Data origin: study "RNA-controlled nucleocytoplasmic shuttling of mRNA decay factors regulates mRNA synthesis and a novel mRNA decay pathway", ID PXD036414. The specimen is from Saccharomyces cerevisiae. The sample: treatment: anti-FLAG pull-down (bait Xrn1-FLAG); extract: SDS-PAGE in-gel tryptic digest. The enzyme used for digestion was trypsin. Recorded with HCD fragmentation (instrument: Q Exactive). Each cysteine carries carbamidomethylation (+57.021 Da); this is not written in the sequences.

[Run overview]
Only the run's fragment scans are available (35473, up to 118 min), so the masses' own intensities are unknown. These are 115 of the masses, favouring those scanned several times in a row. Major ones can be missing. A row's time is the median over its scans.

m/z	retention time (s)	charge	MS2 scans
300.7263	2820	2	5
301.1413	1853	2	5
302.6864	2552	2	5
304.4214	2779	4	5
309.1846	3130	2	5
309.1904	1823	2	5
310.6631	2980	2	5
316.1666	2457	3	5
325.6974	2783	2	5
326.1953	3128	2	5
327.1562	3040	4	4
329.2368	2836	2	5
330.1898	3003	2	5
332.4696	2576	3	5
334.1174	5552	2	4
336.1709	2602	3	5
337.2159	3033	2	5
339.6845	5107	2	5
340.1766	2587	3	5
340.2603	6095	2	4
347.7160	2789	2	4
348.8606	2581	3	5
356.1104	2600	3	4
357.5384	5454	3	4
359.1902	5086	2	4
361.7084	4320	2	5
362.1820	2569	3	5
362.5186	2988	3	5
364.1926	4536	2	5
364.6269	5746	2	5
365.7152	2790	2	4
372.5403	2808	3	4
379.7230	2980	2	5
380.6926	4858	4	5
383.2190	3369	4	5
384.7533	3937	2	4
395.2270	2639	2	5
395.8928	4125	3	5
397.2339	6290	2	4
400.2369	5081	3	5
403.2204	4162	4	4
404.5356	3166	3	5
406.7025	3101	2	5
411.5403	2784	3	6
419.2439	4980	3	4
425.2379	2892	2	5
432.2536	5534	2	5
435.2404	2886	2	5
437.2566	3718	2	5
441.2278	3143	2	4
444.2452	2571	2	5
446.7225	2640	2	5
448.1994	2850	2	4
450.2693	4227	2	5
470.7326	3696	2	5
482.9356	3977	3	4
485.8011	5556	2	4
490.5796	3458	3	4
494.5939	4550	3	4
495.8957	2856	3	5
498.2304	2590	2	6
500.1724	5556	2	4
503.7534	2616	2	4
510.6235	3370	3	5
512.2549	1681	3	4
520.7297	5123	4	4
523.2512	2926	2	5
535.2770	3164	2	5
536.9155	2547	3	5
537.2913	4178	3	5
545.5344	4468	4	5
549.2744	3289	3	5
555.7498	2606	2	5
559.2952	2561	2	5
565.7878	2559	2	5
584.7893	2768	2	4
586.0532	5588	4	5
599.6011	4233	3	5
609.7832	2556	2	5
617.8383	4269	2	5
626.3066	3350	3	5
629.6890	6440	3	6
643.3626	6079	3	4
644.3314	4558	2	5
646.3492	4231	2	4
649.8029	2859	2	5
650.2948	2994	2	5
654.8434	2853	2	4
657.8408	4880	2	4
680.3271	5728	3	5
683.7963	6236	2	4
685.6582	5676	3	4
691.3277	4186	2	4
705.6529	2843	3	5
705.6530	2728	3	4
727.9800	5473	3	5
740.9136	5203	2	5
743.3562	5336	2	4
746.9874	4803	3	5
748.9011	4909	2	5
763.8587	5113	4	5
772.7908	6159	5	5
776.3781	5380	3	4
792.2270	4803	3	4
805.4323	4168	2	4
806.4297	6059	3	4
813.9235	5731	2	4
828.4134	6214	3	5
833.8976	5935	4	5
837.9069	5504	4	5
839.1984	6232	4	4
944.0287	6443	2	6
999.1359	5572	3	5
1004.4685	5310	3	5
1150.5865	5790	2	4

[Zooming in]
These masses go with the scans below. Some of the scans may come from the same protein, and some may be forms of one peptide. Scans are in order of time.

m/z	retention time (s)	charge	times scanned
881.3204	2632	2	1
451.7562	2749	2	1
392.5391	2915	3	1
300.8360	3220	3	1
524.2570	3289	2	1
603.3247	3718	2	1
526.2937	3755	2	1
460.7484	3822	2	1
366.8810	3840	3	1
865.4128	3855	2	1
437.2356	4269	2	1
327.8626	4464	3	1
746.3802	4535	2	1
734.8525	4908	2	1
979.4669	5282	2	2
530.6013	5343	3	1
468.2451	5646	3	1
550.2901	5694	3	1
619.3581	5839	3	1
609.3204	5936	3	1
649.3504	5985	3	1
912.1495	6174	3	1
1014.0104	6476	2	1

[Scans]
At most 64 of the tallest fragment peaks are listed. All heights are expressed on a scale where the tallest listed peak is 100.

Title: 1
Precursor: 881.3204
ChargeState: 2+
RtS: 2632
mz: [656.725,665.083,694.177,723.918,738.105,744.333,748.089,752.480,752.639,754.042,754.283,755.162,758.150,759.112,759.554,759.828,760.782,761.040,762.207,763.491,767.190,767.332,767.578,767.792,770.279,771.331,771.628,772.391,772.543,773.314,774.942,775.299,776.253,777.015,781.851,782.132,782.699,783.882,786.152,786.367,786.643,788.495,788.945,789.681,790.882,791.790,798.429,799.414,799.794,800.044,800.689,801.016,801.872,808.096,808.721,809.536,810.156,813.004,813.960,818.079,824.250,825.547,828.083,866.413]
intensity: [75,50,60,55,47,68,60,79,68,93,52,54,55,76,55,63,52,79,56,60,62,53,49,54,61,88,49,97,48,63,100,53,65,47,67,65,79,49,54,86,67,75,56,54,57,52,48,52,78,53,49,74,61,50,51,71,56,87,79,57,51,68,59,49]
Annotated peaks: none made
Rank 1: no confident match

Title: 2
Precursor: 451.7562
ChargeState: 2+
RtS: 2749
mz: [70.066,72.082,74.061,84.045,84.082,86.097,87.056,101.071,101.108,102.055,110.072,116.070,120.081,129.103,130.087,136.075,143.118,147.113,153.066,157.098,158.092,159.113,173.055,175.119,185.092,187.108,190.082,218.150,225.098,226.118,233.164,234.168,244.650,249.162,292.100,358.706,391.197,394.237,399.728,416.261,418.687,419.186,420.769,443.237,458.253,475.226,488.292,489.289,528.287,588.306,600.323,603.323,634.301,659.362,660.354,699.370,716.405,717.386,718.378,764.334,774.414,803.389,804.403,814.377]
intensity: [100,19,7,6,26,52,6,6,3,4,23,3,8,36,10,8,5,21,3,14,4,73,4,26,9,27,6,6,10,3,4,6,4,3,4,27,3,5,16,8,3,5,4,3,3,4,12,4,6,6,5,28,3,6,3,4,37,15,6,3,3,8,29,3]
Annotated peaks: 147.113 y1 +K, 488.292 y4 +NAR, 244.650 y4²⁺, 603.323 y5 +D, 716.405 y6 +I, 358.706 y6²⁺, 187.108 b2 +SV, 129.103 y1-H2O, 130.087 y1-NH3, 399.728 y7-NH3²⁺, 159.113 a2, 72.082 imm(V), 84.082 imm(K-NH3), 86.097 imm(L/I), 87.056 imm(N), 101.108 imm(K)
Rank 1: SVIDNARK
Chance of being right: 95%
Other candidates: -
From: Pyruvate kinase 1 (CDC19, P00549)

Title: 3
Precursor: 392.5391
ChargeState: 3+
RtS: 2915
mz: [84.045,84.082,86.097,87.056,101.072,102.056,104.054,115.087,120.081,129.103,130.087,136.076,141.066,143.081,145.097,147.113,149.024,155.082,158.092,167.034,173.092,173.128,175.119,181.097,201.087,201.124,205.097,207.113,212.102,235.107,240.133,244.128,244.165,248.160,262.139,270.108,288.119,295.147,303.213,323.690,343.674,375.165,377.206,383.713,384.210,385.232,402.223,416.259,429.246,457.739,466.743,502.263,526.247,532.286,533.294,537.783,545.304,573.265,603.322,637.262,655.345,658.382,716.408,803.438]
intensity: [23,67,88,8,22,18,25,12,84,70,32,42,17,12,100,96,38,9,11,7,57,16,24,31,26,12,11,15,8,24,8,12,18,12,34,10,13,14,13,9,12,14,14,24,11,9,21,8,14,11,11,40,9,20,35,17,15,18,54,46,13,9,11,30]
Annotated peaks: 147.113 y1 +K, 303.213 y2 +R, 532.286 y4 +ND, 603.322 y5 +A, 716.408 y6 +I, 803.438 y7 +S, 402.223 y7²⁺, 466.743 y8²⁺ +E, 502.263 y9²⁺ +A, 537.783 y10²⁺ +A, 173.092 b2 +TA, 244.128 b3 +A, 129.103 y1-H2O, 130.087 y1-NH3, 457.739 y8-H2O²⁺, 155.082 b2-H2O, 145.097 a2, 270.108 int. AES-H2O, 288.119 int. AES, 84.045 imm(E-H2O), 84.082 imm(K-NH3), 86.097 imm(L/I), 87.056 imm(N), 102.056 imm(E)
Rank 1: TAAESIANDRK
Chance of being right: 99%
Other candidates: -
From: Fumarate reductase 1 (FRD1, P32614)

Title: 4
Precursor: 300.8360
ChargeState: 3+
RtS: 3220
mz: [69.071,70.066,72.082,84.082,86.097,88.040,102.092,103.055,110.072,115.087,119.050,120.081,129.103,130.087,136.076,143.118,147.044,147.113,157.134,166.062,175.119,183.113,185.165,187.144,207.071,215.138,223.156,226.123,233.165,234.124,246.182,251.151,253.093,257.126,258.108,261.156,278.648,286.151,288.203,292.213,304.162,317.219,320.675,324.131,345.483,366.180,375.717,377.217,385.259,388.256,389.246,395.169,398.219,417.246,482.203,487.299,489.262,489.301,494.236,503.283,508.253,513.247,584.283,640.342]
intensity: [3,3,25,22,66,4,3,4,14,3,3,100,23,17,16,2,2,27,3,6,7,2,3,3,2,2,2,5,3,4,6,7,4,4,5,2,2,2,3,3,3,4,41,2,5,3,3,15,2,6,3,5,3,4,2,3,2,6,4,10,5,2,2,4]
Annotated peaks: 147.113 y1 +K, 246.182 y2 +V, 317.219 y3 +A, 388.256 y4 +A, 503.283 y5 +D, 640.342 y6 +H, 320.675 y6²⁺, 377.217 y7²⁺ +I, 398.219 b3 +FIH, 513.247 b4 +D, 257.126 b4²⁺, 584.283 b5 +A, 129.103 y1-H2O, 130.087 y1-NH3, 233.165 a2, 223.156 int. IH-CO, 251.151 int. IH, 253.093 int. HD, 258.108 int. DAA, 324.131 int. HDA, 366.180 int. IHD, 395.169 int. HDAA, 72.082 imm(V), 84.082 imm(K-NH3), 86.097 imm(L/I), 88.040 imm(D), 110.072 imm(H), 120.081 imm(F)
Rank 1: FIHDAAVK
Chance of being right: 99%
Other candidates: -
From: 5-methyltetrahydropteroyltriglutamate--homocysteine methyltransferase (MET6, P05694)

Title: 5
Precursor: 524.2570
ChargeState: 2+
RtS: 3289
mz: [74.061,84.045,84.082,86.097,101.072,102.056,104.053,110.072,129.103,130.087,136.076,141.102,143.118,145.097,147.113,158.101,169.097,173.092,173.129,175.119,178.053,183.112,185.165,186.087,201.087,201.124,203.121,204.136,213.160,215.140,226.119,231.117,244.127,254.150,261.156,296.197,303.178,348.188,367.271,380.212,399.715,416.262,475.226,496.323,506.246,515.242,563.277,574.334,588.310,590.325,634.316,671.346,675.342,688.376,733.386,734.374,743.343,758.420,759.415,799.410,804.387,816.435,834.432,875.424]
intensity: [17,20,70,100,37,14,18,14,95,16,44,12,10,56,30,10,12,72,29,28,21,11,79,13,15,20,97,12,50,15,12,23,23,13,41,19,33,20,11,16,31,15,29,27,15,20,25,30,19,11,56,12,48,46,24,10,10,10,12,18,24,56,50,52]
Against scan 3, the neutral mass is about 128.10 Da lighter. Recurring here: scan 3's b2 and b3. Shifted by that mass: scan 3's y2 to 175.119 (y1 here), y5 to 475.226 (y4 here), y6 to 588.310 (y5 here), y7 to 675.342 (y6 here).
Annotated peaks: 175.119 y1 +R, 475.226 y4 +AND, 588.310 y5 +I, 675.342 y6 +S, 804.387 y7 +E, 875.424 y8 +A, 173.092 b2 +TA, 244.127 b3 +A, 226.119 b3-H2O, 74.061 a1, 145.097 a2, 84.045 imm(E-H2O), 86.097 imm(L/I), 102.056 imm(E)
Rank 1: TAAESIANDR
Chance of being right: 99%
Other candidates: -
From: Fumarate reductase 1 (FRD1, P32614)

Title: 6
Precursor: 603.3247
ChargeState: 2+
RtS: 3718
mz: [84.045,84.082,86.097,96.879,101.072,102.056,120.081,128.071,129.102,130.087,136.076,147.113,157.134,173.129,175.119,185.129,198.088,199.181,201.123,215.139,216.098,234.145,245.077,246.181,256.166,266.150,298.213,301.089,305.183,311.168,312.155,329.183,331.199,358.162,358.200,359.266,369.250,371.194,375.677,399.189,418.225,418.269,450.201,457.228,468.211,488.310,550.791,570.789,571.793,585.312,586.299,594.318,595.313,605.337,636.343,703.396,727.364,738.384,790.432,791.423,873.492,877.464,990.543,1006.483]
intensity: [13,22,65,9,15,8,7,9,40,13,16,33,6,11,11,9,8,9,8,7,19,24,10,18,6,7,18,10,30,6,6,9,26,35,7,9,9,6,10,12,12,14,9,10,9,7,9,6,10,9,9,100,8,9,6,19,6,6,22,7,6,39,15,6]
Annotated peaks: 147.113 y1 +K, 234.145 y2 +S, 331.199 y3 +P, 703.396 y7, 790.432 y8 +S, 877.464 y9 +S, 990.543 y10 +I, 216.098 b2 +QS, 329.183 b3 +I, 129.102 y1-H2O, 130.087 y1-NH3, 198.088 b2-H2O, 311.168 b3-H2O, 312.155 b3-NH3, 399.189 b4-NH3, 101.072 a1, 594.318 precursor-H2O²⁺, 173.129 int. SI-CO, 201.123 int. SI, 371.194 int. SVSP, 84.045 imm(Q-NH3), 84.082 imm(K-NH3), 86.097 imm(L/I)
Rank 1: QSISSVSVSPSK
Chance of being right: 99%
Other candidates: -
From: Serine/threonine-protein kinase GIN4 (GIN4, Q12263)

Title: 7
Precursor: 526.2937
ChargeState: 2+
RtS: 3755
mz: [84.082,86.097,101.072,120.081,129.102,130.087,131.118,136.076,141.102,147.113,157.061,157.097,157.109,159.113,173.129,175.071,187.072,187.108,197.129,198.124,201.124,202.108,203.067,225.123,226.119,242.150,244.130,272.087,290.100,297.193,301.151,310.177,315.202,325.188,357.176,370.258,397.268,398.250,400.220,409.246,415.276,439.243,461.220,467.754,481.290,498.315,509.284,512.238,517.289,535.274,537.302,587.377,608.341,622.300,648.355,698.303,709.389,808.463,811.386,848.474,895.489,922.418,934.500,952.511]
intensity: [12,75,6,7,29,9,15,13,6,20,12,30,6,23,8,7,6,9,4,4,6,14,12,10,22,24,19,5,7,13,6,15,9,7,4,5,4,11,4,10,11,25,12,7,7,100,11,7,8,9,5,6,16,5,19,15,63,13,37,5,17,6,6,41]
Annotated peaks: 147.113 y1 +K, 310.177 y2 +Y, 409.246 y3 +V, 537.302 y4 +Q, 608.341 y5 +A, 709.389 y6 +T, 808.463 y7 +V, 895.489 y8 +S, 952.511 y9 +G, 157.097 b2 +VG, 244.130 b3 +S, 130.087 y1-NH3, 439.243 y8-H2O²⁺, 934.500 y9-H2O, 467.754 y9-H2O²⁺, 226.119 b3-H2O, 325.188 b4-H2O, 129.102 a2, 517.289 precursor-H2O²⁺, 301.151 int. TAQ, 400.220 int. VTAQ, 84.082 imm(K-NH3), 101.072 imm(Q), 136.076 imm(Y)
Rank 1: VGSVTAQVYK
Chance of being right: 99%
Other candidates: -
From: DNA-directed RNA polymerase III subunit RPC3 (RPC82, P32349)

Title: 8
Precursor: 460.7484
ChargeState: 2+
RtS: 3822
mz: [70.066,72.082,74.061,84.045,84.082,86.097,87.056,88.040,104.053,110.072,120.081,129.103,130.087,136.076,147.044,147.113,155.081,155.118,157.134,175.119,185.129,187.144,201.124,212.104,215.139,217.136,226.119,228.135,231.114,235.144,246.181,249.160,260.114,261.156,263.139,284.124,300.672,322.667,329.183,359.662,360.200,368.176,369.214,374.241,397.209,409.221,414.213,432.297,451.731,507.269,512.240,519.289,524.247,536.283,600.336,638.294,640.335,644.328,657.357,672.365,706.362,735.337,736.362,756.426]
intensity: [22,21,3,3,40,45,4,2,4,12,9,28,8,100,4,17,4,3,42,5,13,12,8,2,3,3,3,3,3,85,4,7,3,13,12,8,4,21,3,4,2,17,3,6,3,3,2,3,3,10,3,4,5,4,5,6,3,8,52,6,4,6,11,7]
Annotated peaks: 175.119 y1 +R, 536.283 y4 +LM[Oxidation]T, 736.362 y6 +AE, 185.129 b2 +AI, 672.365 y6-CH4SO, 157.134 a2, 74.061 imm(T), 84.045 imm(E-H2O), 86.097 imm(L/I), 104.053 imm(M)
Rank 1: AIAELM[Oxidation]TR
Chance of being right: 45%
Other candidates: -
From: ISWI one complex protein 2 (IOC2, Q12072), if the peptide is right

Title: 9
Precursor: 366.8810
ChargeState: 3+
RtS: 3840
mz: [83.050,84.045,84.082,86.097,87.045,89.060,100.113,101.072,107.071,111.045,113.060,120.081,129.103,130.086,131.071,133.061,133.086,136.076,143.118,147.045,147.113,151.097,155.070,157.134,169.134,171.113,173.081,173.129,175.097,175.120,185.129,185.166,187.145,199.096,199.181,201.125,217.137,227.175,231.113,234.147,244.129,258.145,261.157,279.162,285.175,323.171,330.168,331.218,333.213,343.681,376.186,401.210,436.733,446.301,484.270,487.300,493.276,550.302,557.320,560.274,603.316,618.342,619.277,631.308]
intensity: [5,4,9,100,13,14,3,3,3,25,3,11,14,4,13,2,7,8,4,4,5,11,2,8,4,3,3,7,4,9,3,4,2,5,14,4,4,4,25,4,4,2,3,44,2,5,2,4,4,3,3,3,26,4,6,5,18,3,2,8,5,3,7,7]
Annotated peaks: 175.120 y1 +R, 331.218 y2 +R, 557.320 y4 +PE, 279.162 y4²⁺, 436.733 y7²⁺ +TVD, 493.276 y8²⁺ +L, 227.175 b2 +IL, 484.270 y8-H2O²⁺, 199.181 a2, 173.129 int. TV-CO, 201.125 int. TV, 84.045 imm(E-H2O), 86.097 imm(L/I)
Rank 1: ILTVDPERR
Chance of being right: 95%
Other candidates: -
From: Serine/threonine-protein kinase GIN4 (GIN4, Q12263)

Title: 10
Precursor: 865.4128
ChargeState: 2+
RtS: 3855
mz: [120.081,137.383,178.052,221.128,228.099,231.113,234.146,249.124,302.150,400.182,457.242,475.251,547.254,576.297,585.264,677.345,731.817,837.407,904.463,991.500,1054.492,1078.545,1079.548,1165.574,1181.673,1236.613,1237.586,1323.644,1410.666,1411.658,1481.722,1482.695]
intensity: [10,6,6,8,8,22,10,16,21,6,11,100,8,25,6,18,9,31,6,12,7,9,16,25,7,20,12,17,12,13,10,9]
Annotated peaks: 234.146 y2 +SK, 475.251 y5 +PGS, 576.297 y6 +T, 677.345 y7 +T, 904.463 y9 +NL, 991.500 y10 +S, 1078.545 y11 +S, 1165.574 y12 +S, 1236.613 y13 +A, 1323.644 y14 +S, 1410.666 y15 +S, 1481.722 y16 +A, 249.124 b2 +FT, 457.242 y5-H2O, 231.113 b2-H2O, 302.150 b3-H2O, 547.254 b6-H2O, 1237.586 b13-H2O, 221.128 a2, 120.081 imm(F), 1411.658 y15 iso1
Rank 1: FTASSASSSNLTTPGSSK
Chance of being right: 99%
Other candidates: -
From: Serine/threonine-protein kinase GIN4 (GIN4, Q12263)

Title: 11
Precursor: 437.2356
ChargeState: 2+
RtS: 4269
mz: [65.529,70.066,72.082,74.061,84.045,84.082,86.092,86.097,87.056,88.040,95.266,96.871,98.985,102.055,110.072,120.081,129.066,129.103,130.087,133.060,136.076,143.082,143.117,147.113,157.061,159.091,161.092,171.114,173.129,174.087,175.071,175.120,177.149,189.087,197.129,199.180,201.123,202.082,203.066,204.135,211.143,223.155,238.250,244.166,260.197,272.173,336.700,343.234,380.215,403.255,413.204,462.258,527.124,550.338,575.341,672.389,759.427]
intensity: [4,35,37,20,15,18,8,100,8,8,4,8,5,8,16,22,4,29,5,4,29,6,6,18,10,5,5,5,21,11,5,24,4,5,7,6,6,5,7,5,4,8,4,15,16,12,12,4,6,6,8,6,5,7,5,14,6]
Annotated peaks: 147.113 y1 +K, 260.197 y2 +L, 462.258 y4 +SD, 575.341 y5 +L, 672.389 y6 +P, 336.700 y6²⁺, 759.427 y7 +S, 380.215 y7²⁺, 202.082 b2 +NS, 129.103 y1-H2O, 130.087 y1-NH3, 87.056 a1, 174.087 a2, 413.204 int. PLSD, 70.066 imm(P), 84.082 imm(K-NH3), 86.097 imm(L/I), 88.040 imm(D)
Rank 1: NSPLSDLK
Chance of being right: 90%
Other candidates: -
From: DNA-directed RNA polymerase III subunit RPC3 (RPC82, P32349)

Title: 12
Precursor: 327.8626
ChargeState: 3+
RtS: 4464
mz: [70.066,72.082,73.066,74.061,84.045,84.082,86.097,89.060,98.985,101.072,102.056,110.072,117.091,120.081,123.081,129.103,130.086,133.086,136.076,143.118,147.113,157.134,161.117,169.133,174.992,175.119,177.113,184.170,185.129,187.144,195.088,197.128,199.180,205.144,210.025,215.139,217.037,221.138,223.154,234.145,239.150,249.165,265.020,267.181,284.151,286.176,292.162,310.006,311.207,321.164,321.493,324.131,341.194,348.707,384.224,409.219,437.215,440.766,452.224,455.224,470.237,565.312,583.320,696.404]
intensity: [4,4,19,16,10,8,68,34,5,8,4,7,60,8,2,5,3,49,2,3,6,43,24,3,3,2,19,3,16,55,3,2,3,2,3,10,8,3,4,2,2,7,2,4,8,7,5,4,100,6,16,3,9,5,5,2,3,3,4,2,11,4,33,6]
Annotated peaks: 147.113 y1 +K, 74.061 y1²⁺, 341.194 y3 +GH, 470.237 y4 +E, 583.320 y5 +L, 292.162 y5²⁺, 696.404 y6 +I, 348.707 y6²⁺, 384.224 y7²⁺ +A, 440.766 y8²⁺ +L, 215.139 b2 +TL, 286.176 b3 +A, 129.103 y1-H2O, 130.086 y1-NH3, 452.224 y4-H2O, 565.312 y5-H2O, 197.128 b2-H2O, 187.144 a2, 324.131 int. EGH, 437.215 int. LEGH, 84.045 imm(E-H2O), 84.082 imm(K-NH3), 86.097 imm(L/I), 102.056 imm(E), 110.072 imm(H)
Rank 1: TLAILEGHK
Chance of being right: 99%
Other candidates: -
From: Ribosome biogenesis protein YTM1 (YTM1, Q12024)

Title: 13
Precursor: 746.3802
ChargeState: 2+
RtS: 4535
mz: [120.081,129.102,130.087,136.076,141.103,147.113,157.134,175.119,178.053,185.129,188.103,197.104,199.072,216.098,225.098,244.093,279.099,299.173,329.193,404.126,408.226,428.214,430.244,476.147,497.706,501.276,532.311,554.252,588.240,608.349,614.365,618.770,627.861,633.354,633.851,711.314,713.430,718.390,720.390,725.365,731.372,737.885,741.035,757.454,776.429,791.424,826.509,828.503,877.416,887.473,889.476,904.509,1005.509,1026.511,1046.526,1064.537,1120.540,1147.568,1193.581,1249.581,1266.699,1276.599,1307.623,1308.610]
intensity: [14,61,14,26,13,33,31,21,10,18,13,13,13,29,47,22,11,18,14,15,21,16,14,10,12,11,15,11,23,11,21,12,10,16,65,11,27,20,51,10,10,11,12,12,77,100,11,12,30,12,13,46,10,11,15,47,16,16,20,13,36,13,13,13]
Annotated peaks: 147.113 y1 +K, 532.311 y5, 633.354 y6 +T, 720.390 y7 +S, 791.424 y8 +A, 904.509 y9 +I, 1064.537 y10 +C, 1193.581 y11 +E, 1307.623 y12 +N, 185.129 b2 +AL, 299.173 b3 +N, 428.214 b4 +E, 588.240 b5 +C, 129.102 y1-H2O, 130.087 y1-NH3, 887.473 y9-NH3, 1046.526 y10-H2O, 157.134 a2, 404.126 int. NEC
Rank 1: ALNECIASTSNALK
Chance of being right: 99%
Other candidates: -
From: Transcription regulatory protein SNF12 (SNF12, P53628)
Probably co-isolated: YDNSGQIVIATPGR [z=2] - 175.119 y1, 279.099 b2, 329.193 y3, 430.244 y4, 501.276 y5, 614.365 y6, 713.430 y7, 826.509 y8

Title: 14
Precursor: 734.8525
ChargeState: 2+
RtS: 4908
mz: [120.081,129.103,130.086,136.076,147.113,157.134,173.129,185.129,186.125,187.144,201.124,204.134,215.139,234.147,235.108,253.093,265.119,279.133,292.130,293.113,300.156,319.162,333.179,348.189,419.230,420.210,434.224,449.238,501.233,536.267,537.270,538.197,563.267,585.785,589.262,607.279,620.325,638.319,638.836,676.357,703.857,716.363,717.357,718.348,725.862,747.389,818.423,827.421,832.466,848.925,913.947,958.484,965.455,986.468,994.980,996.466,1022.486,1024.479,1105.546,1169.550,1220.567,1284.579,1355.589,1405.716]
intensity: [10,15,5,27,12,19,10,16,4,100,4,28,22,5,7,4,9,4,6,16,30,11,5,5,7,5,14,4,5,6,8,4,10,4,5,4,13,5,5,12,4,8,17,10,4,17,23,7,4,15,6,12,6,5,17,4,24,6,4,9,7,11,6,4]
Annotated peaks: 147.113 y1 +K, 204.134 y2 +G, 333.179 y3 +E, 434.224 y4 +T, 563.267 y5 +E, 676.357 y6 +L, 747.389 y7 +A, 818.423 y8 +A, 965.455 y9 +M[Oxidation], 1022.486 y10 +G, 1169.550 y11 +F, 1284.579 y12 +D, 185.129 b2 +IA, 300.156 b3 +D, 129.103 y1-H2O, 130.086 y1-NH3, 186.125 y2-H2O, 958.484 y10-CH4SO, 1105.546 y11-CH4SO, 157.134 a2, 120.081 imm(F)
Rank 1: IADFGM[Oxidation]AALETEGK
Chance of being right: 99%
Other candidates: -
From: Serine/threonine-protein kinase GIN4 (GIN4, Q12263)

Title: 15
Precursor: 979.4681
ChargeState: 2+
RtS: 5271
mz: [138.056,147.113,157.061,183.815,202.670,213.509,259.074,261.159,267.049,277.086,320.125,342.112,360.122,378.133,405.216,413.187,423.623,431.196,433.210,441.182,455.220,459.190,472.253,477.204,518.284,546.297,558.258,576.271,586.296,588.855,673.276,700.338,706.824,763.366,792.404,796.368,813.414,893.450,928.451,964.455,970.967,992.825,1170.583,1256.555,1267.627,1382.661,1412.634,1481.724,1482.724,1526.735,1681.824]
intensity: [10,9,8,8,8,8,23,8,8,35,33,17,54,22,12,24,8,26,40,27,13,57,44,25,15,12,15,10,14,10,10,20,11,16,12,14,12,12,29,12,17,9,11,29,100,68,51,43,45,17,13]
Annotated peaks: 147.113 y1 +K, 261.159 y2 +N, 472.253 y4 +PN, 586.296 y5 +N, 700.338 y6 +N, 813.414 y7 +I, 928.451 y8 +D, 1170.583 y10 +LE, 1267.627 y11 +P, 1382.661 y12 +D, 1481.724 y13 +V, 277.086 b2 +EM[Oxidation], 378.133 b3 +T, 477.204 b4 +V, 576.271 b5 +V, 259.074 b2-H2O, 360.122 b3-H2O, 459.190 b4-H2O, 558.258 b5-H2O, 1482.724 y13 iso1
Rank 1: EM[Oxidation]TVVDPLEDINNPNNK
Chance of being right: 99%
Other candidates: -
From: Ribosome biogenesis protein YTM1 (YTM1, Q12024)

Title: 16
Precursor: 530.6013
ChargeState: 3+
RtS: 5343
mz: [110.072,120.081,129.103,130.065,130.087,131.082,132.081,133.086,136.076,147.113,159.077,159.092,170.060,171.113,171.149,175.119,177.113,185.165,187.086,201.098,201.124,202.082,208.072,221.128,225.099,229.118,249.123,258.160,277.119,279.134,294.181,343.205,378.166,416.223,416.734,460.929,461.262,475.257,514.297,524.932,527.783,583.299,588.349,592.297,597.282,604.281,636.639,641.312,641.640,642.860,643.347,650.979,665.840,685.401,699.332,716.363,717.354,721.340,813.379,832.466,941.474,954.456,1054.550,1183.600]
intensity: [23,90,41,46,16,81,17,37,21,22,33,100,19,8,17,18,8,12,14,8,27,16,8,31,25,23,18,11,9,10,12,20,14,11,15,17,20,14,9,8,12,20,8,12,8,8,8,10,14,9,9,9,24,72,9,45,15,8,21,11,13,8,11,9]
Annotated peaks: 147.113 y1 +K, 294.181 y2 +F, 221.128 y3²⁺ +F, 699.332 y5 +EE, 813.379 y6 +N, 941.474 y7 +K, 1054.550 y8 +L, 527.783 y8²⁺, 1183.600 y9 +E, 665.840 y10²⁺ +F, 716.363 y11²⁺ +T, 159.077 b2 +SA, 129.103 y1-H2O, 130.087 y1-NH3, 583.299 y9-H2O²⁺, 131.082 a2, 378.166 int. TFE, 120.081 imm(F)
Rank 1: SATFELKNEEFFK
Chance of being right: 99%
Other candidates: -
From: Alanine/arginine aminopeptidase (AAP1, P37898)

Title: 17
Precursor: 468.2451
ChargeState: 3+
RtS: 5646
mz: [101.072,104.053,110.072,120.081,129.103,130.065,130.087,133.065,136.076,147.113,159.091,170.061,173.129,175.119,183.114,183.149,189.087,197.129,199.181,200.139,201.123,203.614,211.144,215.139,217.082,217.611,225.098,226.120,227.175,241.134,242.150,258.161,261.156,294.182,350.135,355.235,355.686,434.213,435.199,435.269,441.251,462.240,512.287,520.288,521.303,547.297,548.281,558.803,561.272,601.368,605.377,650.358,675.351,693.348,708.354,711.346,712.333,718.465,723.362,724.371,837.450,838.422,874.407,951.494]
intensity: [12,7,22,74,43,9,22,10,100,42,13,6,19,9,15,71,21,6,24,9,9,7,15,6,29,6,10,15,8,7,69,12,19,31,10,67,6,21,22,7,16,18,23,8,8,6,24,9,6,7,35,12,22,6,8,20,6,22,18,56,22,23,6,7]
Annotated peaks: 147.113 y1 +K, 294.182 y2 +F, 441.251 y3 +F, 512.287 y4 +A, 675.351 y5 +Y, 838.422 y6 +Y, 951.494 y7 +I, 129.103 y1-H2O, 130.087 y1-NH3, 434.213 b4-H2O, 435.199 b4-NH3, 217.611 b4-H2O²⁺, 547.297 b5-H2O, 548.281 b5-NH3, 711.346 b6-NH3, 355.686 b6-H2O²⁺, 874.407 b7-NH3, 101.072 a1, 200.139 a2, 462.240 precursor-H2O³⁺, 225.098 int. SH, 110.072 imm(H), 120.081 imm(F), 136.076 imm(Y)
Rank 1: QVSHIYYAFFK
Chance of being right: 99%
Other candidates: -
From: Sporulation-specific chitinase 2 (CTS2, Q06350)

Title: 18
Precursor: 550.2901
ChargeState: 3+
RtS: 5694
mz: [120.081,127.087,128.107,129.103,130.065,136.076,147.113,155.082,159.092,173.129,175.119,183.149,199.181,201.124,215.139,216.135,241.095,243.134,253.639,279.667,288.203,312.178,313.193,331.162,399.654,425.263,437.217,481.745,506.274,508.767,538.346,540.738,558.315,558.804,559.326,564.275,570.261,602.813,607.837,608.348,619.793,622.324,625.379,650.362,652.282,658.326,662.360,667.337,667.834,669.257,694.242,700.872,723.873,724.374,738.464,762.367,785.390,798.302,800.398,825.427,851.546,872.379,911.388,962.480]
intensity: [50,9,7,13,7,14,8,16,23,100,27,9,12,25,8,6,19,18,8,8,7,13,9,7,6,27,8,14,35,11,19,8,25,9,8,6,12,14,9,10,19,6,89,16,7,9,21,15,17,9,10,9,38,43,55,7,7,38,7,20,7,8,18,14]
Annotated peaks: none made
Rank 1: no peptide assigned

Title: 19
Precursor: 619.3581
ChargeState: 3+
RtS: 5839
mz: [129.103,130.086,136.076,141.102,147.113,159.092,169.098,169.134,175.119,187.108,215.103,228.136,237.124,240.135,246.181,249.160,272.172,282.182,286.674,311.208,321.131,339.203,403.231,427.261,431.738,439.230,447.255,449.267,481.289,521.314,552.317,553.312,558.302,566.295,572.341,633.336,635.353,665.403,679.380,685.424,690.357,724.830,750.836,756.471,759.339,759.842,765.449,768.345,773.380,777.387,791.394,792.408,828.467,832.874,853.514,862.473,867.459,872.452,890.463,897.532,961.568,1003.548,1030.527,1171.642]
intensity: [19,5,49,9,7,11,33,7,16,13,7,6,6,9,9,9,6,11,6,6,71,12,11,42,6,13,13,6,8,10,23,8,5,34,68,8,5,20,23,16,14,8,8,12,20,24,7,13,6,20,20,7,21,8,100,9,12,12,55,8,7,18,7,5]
Annotated peaks: 147.113 y1 +K, 572.341 y6, 286.674 y6²⁺, 685.424 y7 +L, 853.514 y9 +PA, 427.261 y9²⁺, 791.394 b7, 890.463 b8 +V, 1003.548 b9 +I, 1171.642 b11 +PA, 129.103 y1-H2O, 130.086 y1-NH3, 773.380 b7-H2O, 872.452 b8-H2O, 862.473 a8, 240.135 int. PAA, 282.182 int. IPA, 339.203 int. PAAV
Rank 1: LKTEDGFVIPALPAAVSK
Chance of being right: 90%
Other candidates: -
From: DNA-directed RNA polymerase III subunit RPC3 (RPC82, P32349)

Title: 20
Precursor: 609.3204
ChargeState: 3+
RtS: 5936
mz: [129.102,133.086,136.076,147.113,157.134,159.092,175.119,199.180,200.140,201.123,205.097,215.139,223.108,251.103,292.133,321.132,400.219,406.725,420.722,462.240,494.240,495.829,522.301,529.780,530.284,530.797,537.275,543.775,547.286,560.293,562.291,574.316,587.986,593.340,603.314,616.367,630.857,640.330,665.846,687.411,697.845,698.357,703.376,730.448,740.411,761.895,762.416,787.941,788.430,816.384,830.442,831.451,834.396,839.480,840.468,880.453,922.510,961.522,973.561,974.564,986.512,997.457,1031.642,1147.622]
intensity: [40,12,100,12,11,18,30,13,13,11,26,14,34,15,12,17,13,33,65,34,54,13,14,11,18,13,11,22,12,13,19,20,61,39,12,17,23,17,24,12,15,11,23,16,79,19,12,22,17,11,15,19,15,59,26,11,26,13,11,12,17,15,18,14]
Annotated peaks: 175.119 y1 +R, 522.301 y4 +SFI, 593.340 y5 +A, 740.411 y6 +F, 839.480 y7 +V, 986.512 y8 +M[Oxidation], 562.291 y9²⁺ +H, 640.330 y11²⁺ +GV, 697.845 y12²⁺ +N[Deamidated], 761.895 y13²⁺ +K, 560.293 y15³⁺ +GV, 205.097 b2 +FG, 547.286 b5 +VKN[Deamidated], 703.376 b7 +GV, 420.722 b8²⁺ +H, 494.240 b9²⁺ +M[Oxidation], 543.775 b10²⁺ +V, 922.510 y8-CH4SO, 665.846 y12-CH4SO²⁺, 587.986 precursor-CH4SO³⁺, 603.314 precursor-H2O³⁺, 400.219 int. GVKN[Deamidated]
Rank 1: FGVKN[Deamidated]GVHM[Oxidation]VFASFIR
Chance of being right: 99%
Other candidates: -
From: Pyruvate kinase 1 (CDC19, P00549)

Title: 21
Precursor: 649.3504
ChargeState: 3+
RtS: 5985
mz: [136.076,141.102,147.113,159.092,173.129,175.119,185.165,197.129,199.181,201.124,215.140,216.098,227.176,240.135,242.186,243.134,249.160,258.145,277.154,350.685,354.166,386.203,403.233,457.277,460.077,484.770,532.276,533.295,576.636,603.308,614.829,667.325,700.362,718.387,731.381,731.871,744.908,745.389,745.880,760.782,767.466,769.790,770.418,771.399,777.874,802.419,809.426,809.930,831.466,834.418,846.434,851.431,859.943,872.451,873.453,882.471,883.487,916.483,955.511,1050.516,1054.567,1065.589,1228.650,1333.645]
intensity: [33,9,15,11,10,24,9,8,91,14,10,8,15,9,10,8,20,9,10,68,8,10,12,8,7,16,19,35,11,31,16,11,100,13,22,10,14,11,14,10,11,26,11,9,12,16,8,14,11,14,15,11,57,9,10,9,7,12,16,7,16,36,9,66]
Annotated peaks: 147.113 y1 +K, 457.277 y4 +PNV, 831.466 y7 +LNF, 484.770 y8²⁺ +H, 1065.589 y9 +P, 533.295 y9²⁺, 744.908 y12²⁺ +FLY, 809.426 y13²⁺ +E, 873.453 y14²⁺ +Q, 201.124 b2 +LS, 718.387 b6, 1228.650 b10, 614.829 b10²⁺, 745.389 b12²⁺ +NF, 700.362 b6-H2O, 173.129 a2, 136.076 imm(Y), 809.930 y13²⁺ iso1
Rank 1: LSQEFLYPHLNFPNVK
Chance of being right: 90%
Other candidates: -
From: Transcription regulatory protein SNF12 (SNF12, P53628)

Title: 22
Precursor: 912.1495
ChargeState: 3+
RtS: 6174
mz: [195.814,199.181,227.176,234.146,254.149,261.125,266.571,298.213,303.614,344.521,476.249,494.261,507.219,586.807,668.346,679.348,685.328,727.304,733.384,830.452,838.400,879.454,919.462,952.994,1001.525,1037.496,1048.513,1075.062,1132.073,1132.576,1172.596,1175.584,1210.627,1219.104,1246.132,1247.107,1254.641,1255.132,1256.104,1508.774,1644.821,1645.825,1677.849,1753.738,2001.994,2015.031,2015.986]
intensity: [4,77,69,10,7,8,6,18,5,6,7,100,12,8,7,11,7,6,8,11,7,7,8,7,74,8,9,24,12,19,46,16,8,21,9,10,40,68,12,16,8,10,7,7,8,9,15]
Annotated peaks: 234.146 y2 +SK, 494.261 y4 +PY, 919.462 y7 +YYV, 1172.596 y10 +PGV, 586.807 y10²⁺, 1644.821 y14, 879.454 y15²⁺ +L, 952.994 y16²⁺ +F, 2001.994 y17 +P, 1001.525 y17²⁺, 1075.062 y18²⁺ +F, 1132.073 y19²⁺ +N, 1175.584 y20²⁺ +S, 1219.104 y21²⁺ +S, 1254.641 y22²⁺ +A, 227.176 b2 +IL, 298.213 b3 +A, 733.384 b7, 830.452 b8 +P, 476.249 y4-H2O, 1246.132 y22-NH3²⁺, 199.181 a2, 254.149 int. PGV, 261.125 int. PY, 679.348 int. PGVYYV, 1132.576 y19²⁺ iso1, 1645.825 y14 iso1
Rank 1: ILASSNFPFLNETKPGVYYVPYSK
Chance of being right: 90%
Other candidates: -
From: DNA-directed RNA polymerase III subunit RPC3 (RPC82, P32349)

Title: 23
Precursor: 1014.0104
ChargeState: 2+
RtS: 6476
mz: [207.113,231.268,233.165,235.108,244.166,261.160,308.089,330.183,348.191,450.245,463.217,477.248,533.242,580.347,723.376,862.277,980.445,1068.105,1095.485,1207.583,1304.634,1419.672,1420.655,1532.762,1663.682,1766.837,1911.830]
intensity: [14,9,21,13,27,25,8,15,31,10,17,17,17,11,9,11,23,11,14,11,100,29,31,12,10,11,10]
Annotated peaks: 244.166 y2 +PK, 533.242 y4 +CE, 980.445 y8, 1207.583 y10 +LN, 1304.634 y11 +P, 1419.672 y12 +D, 1532.762 y13 +L, 1766.837 y15 +SF, 261.160 b2 +LF, 348.191 b3 +S, 723.376 b6 +FLD, 330.183 b3-H2O, 477.248 b4-H2O, 233.165 a2, 207.113 int. FS-CO, 235.108 int. FS, 463.217 int. SFLD
Rank 1: LFSFLDPLNYGNICEPK
Chance of being right: 90%
Other candidates: -
From: Nucleoporin NUP192 (NUP192, P47054)

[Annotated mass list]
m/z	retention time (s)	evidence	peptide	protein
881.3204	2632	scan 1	not assigned	-
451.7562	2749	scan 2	SVIDNARK	CDC19
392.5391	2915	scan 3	TAAESIANDRK	FRD1
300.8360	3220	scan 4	FIHDAAVK	MET6
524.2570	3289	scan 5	TAAESIANDR	FRD1
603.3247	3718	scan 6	QSISSVSVSPSK	GIN4
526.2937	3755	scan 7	VGSVTAQVYK	RPC82
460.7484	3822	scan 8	AIAELM[Oxidation]TR (only a guess)	IOC2, if the peptide is right
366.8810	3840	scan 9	ILTVDPERR	GIN4
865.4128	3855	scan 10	FTASSASSSNLTTPGSSK	GIN4
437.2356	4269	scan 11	NSPLSDLK	RPC82
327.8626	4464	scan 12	TLAILEGHK	YTM1
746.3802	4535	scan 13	ALNECIASTSNALK	SNF12
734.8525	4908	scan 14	IADFGM[Oxidation]AALETEGK	GIN4
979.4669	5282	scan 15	EM[Oxidation]TVVDPLEDINNPNNK	YTM1
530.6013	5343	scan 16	SATFELKNEEFFK	AAP1
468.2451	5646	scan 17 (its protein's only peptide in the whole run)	QVSHIYYAFFK	CTS2 (rests on one peptide)
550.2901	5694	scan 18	not assigned	-
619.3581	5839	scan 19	LKTEDGFVIPALPAAVSK	RPC82
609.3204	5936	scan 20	FGVKN[Deamidated]GVHM[Oxidation]VFASFIR	CDC19
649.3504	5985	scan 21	LSQEFLYPHLNFPNVK	SNF12
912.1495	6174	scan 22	ILASSNFPFLNETKPGVYYVPYSK	RPC82
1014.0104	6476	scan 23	LFSFLDPLNYGNICEPK	NUP192

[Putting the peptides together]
- Scans 2 and 20: 2 peptides of Pyruvate kinase 1 (CDC19, P00549). These scans cover residues 62-69 and 201-216 of its 500 residues.
- Scans 3 and 5: 2 peptides of Fumarate reductase 1 (FRD1, P32614). These scans cover residues 460-470 of its 470 residues.
- Scans 6, 9, 10 and 14: 4 peptides of Serine/threonine-protein kinase GIN4 (GIN4, Q12263). These scans cover residues 172-185, 269-277, 381-392 and 423-440 of its 1142 residues.
- Scans 7, 11, 19 and 22: 4 peptides of DNA-directed RNA polymerase III subunit RPC3 (RPC82, P32349). These scans cover residues 229-236, 304-313, 405-422 and 459-482 of its 654 residues.
- Scans 12 and 15: 2 peptides of Ribosome biogenesis protein YTM1 (YTM1, Q12024). These scans cover residues 200-208 and 240-256 of its 460 residues.
- Scans 13 and 21: 2 peptides of Transcription regulatory protein SNF12 (SNF12, P53628). These scans cover residues 108-123 and 514-527 of its 566 residues.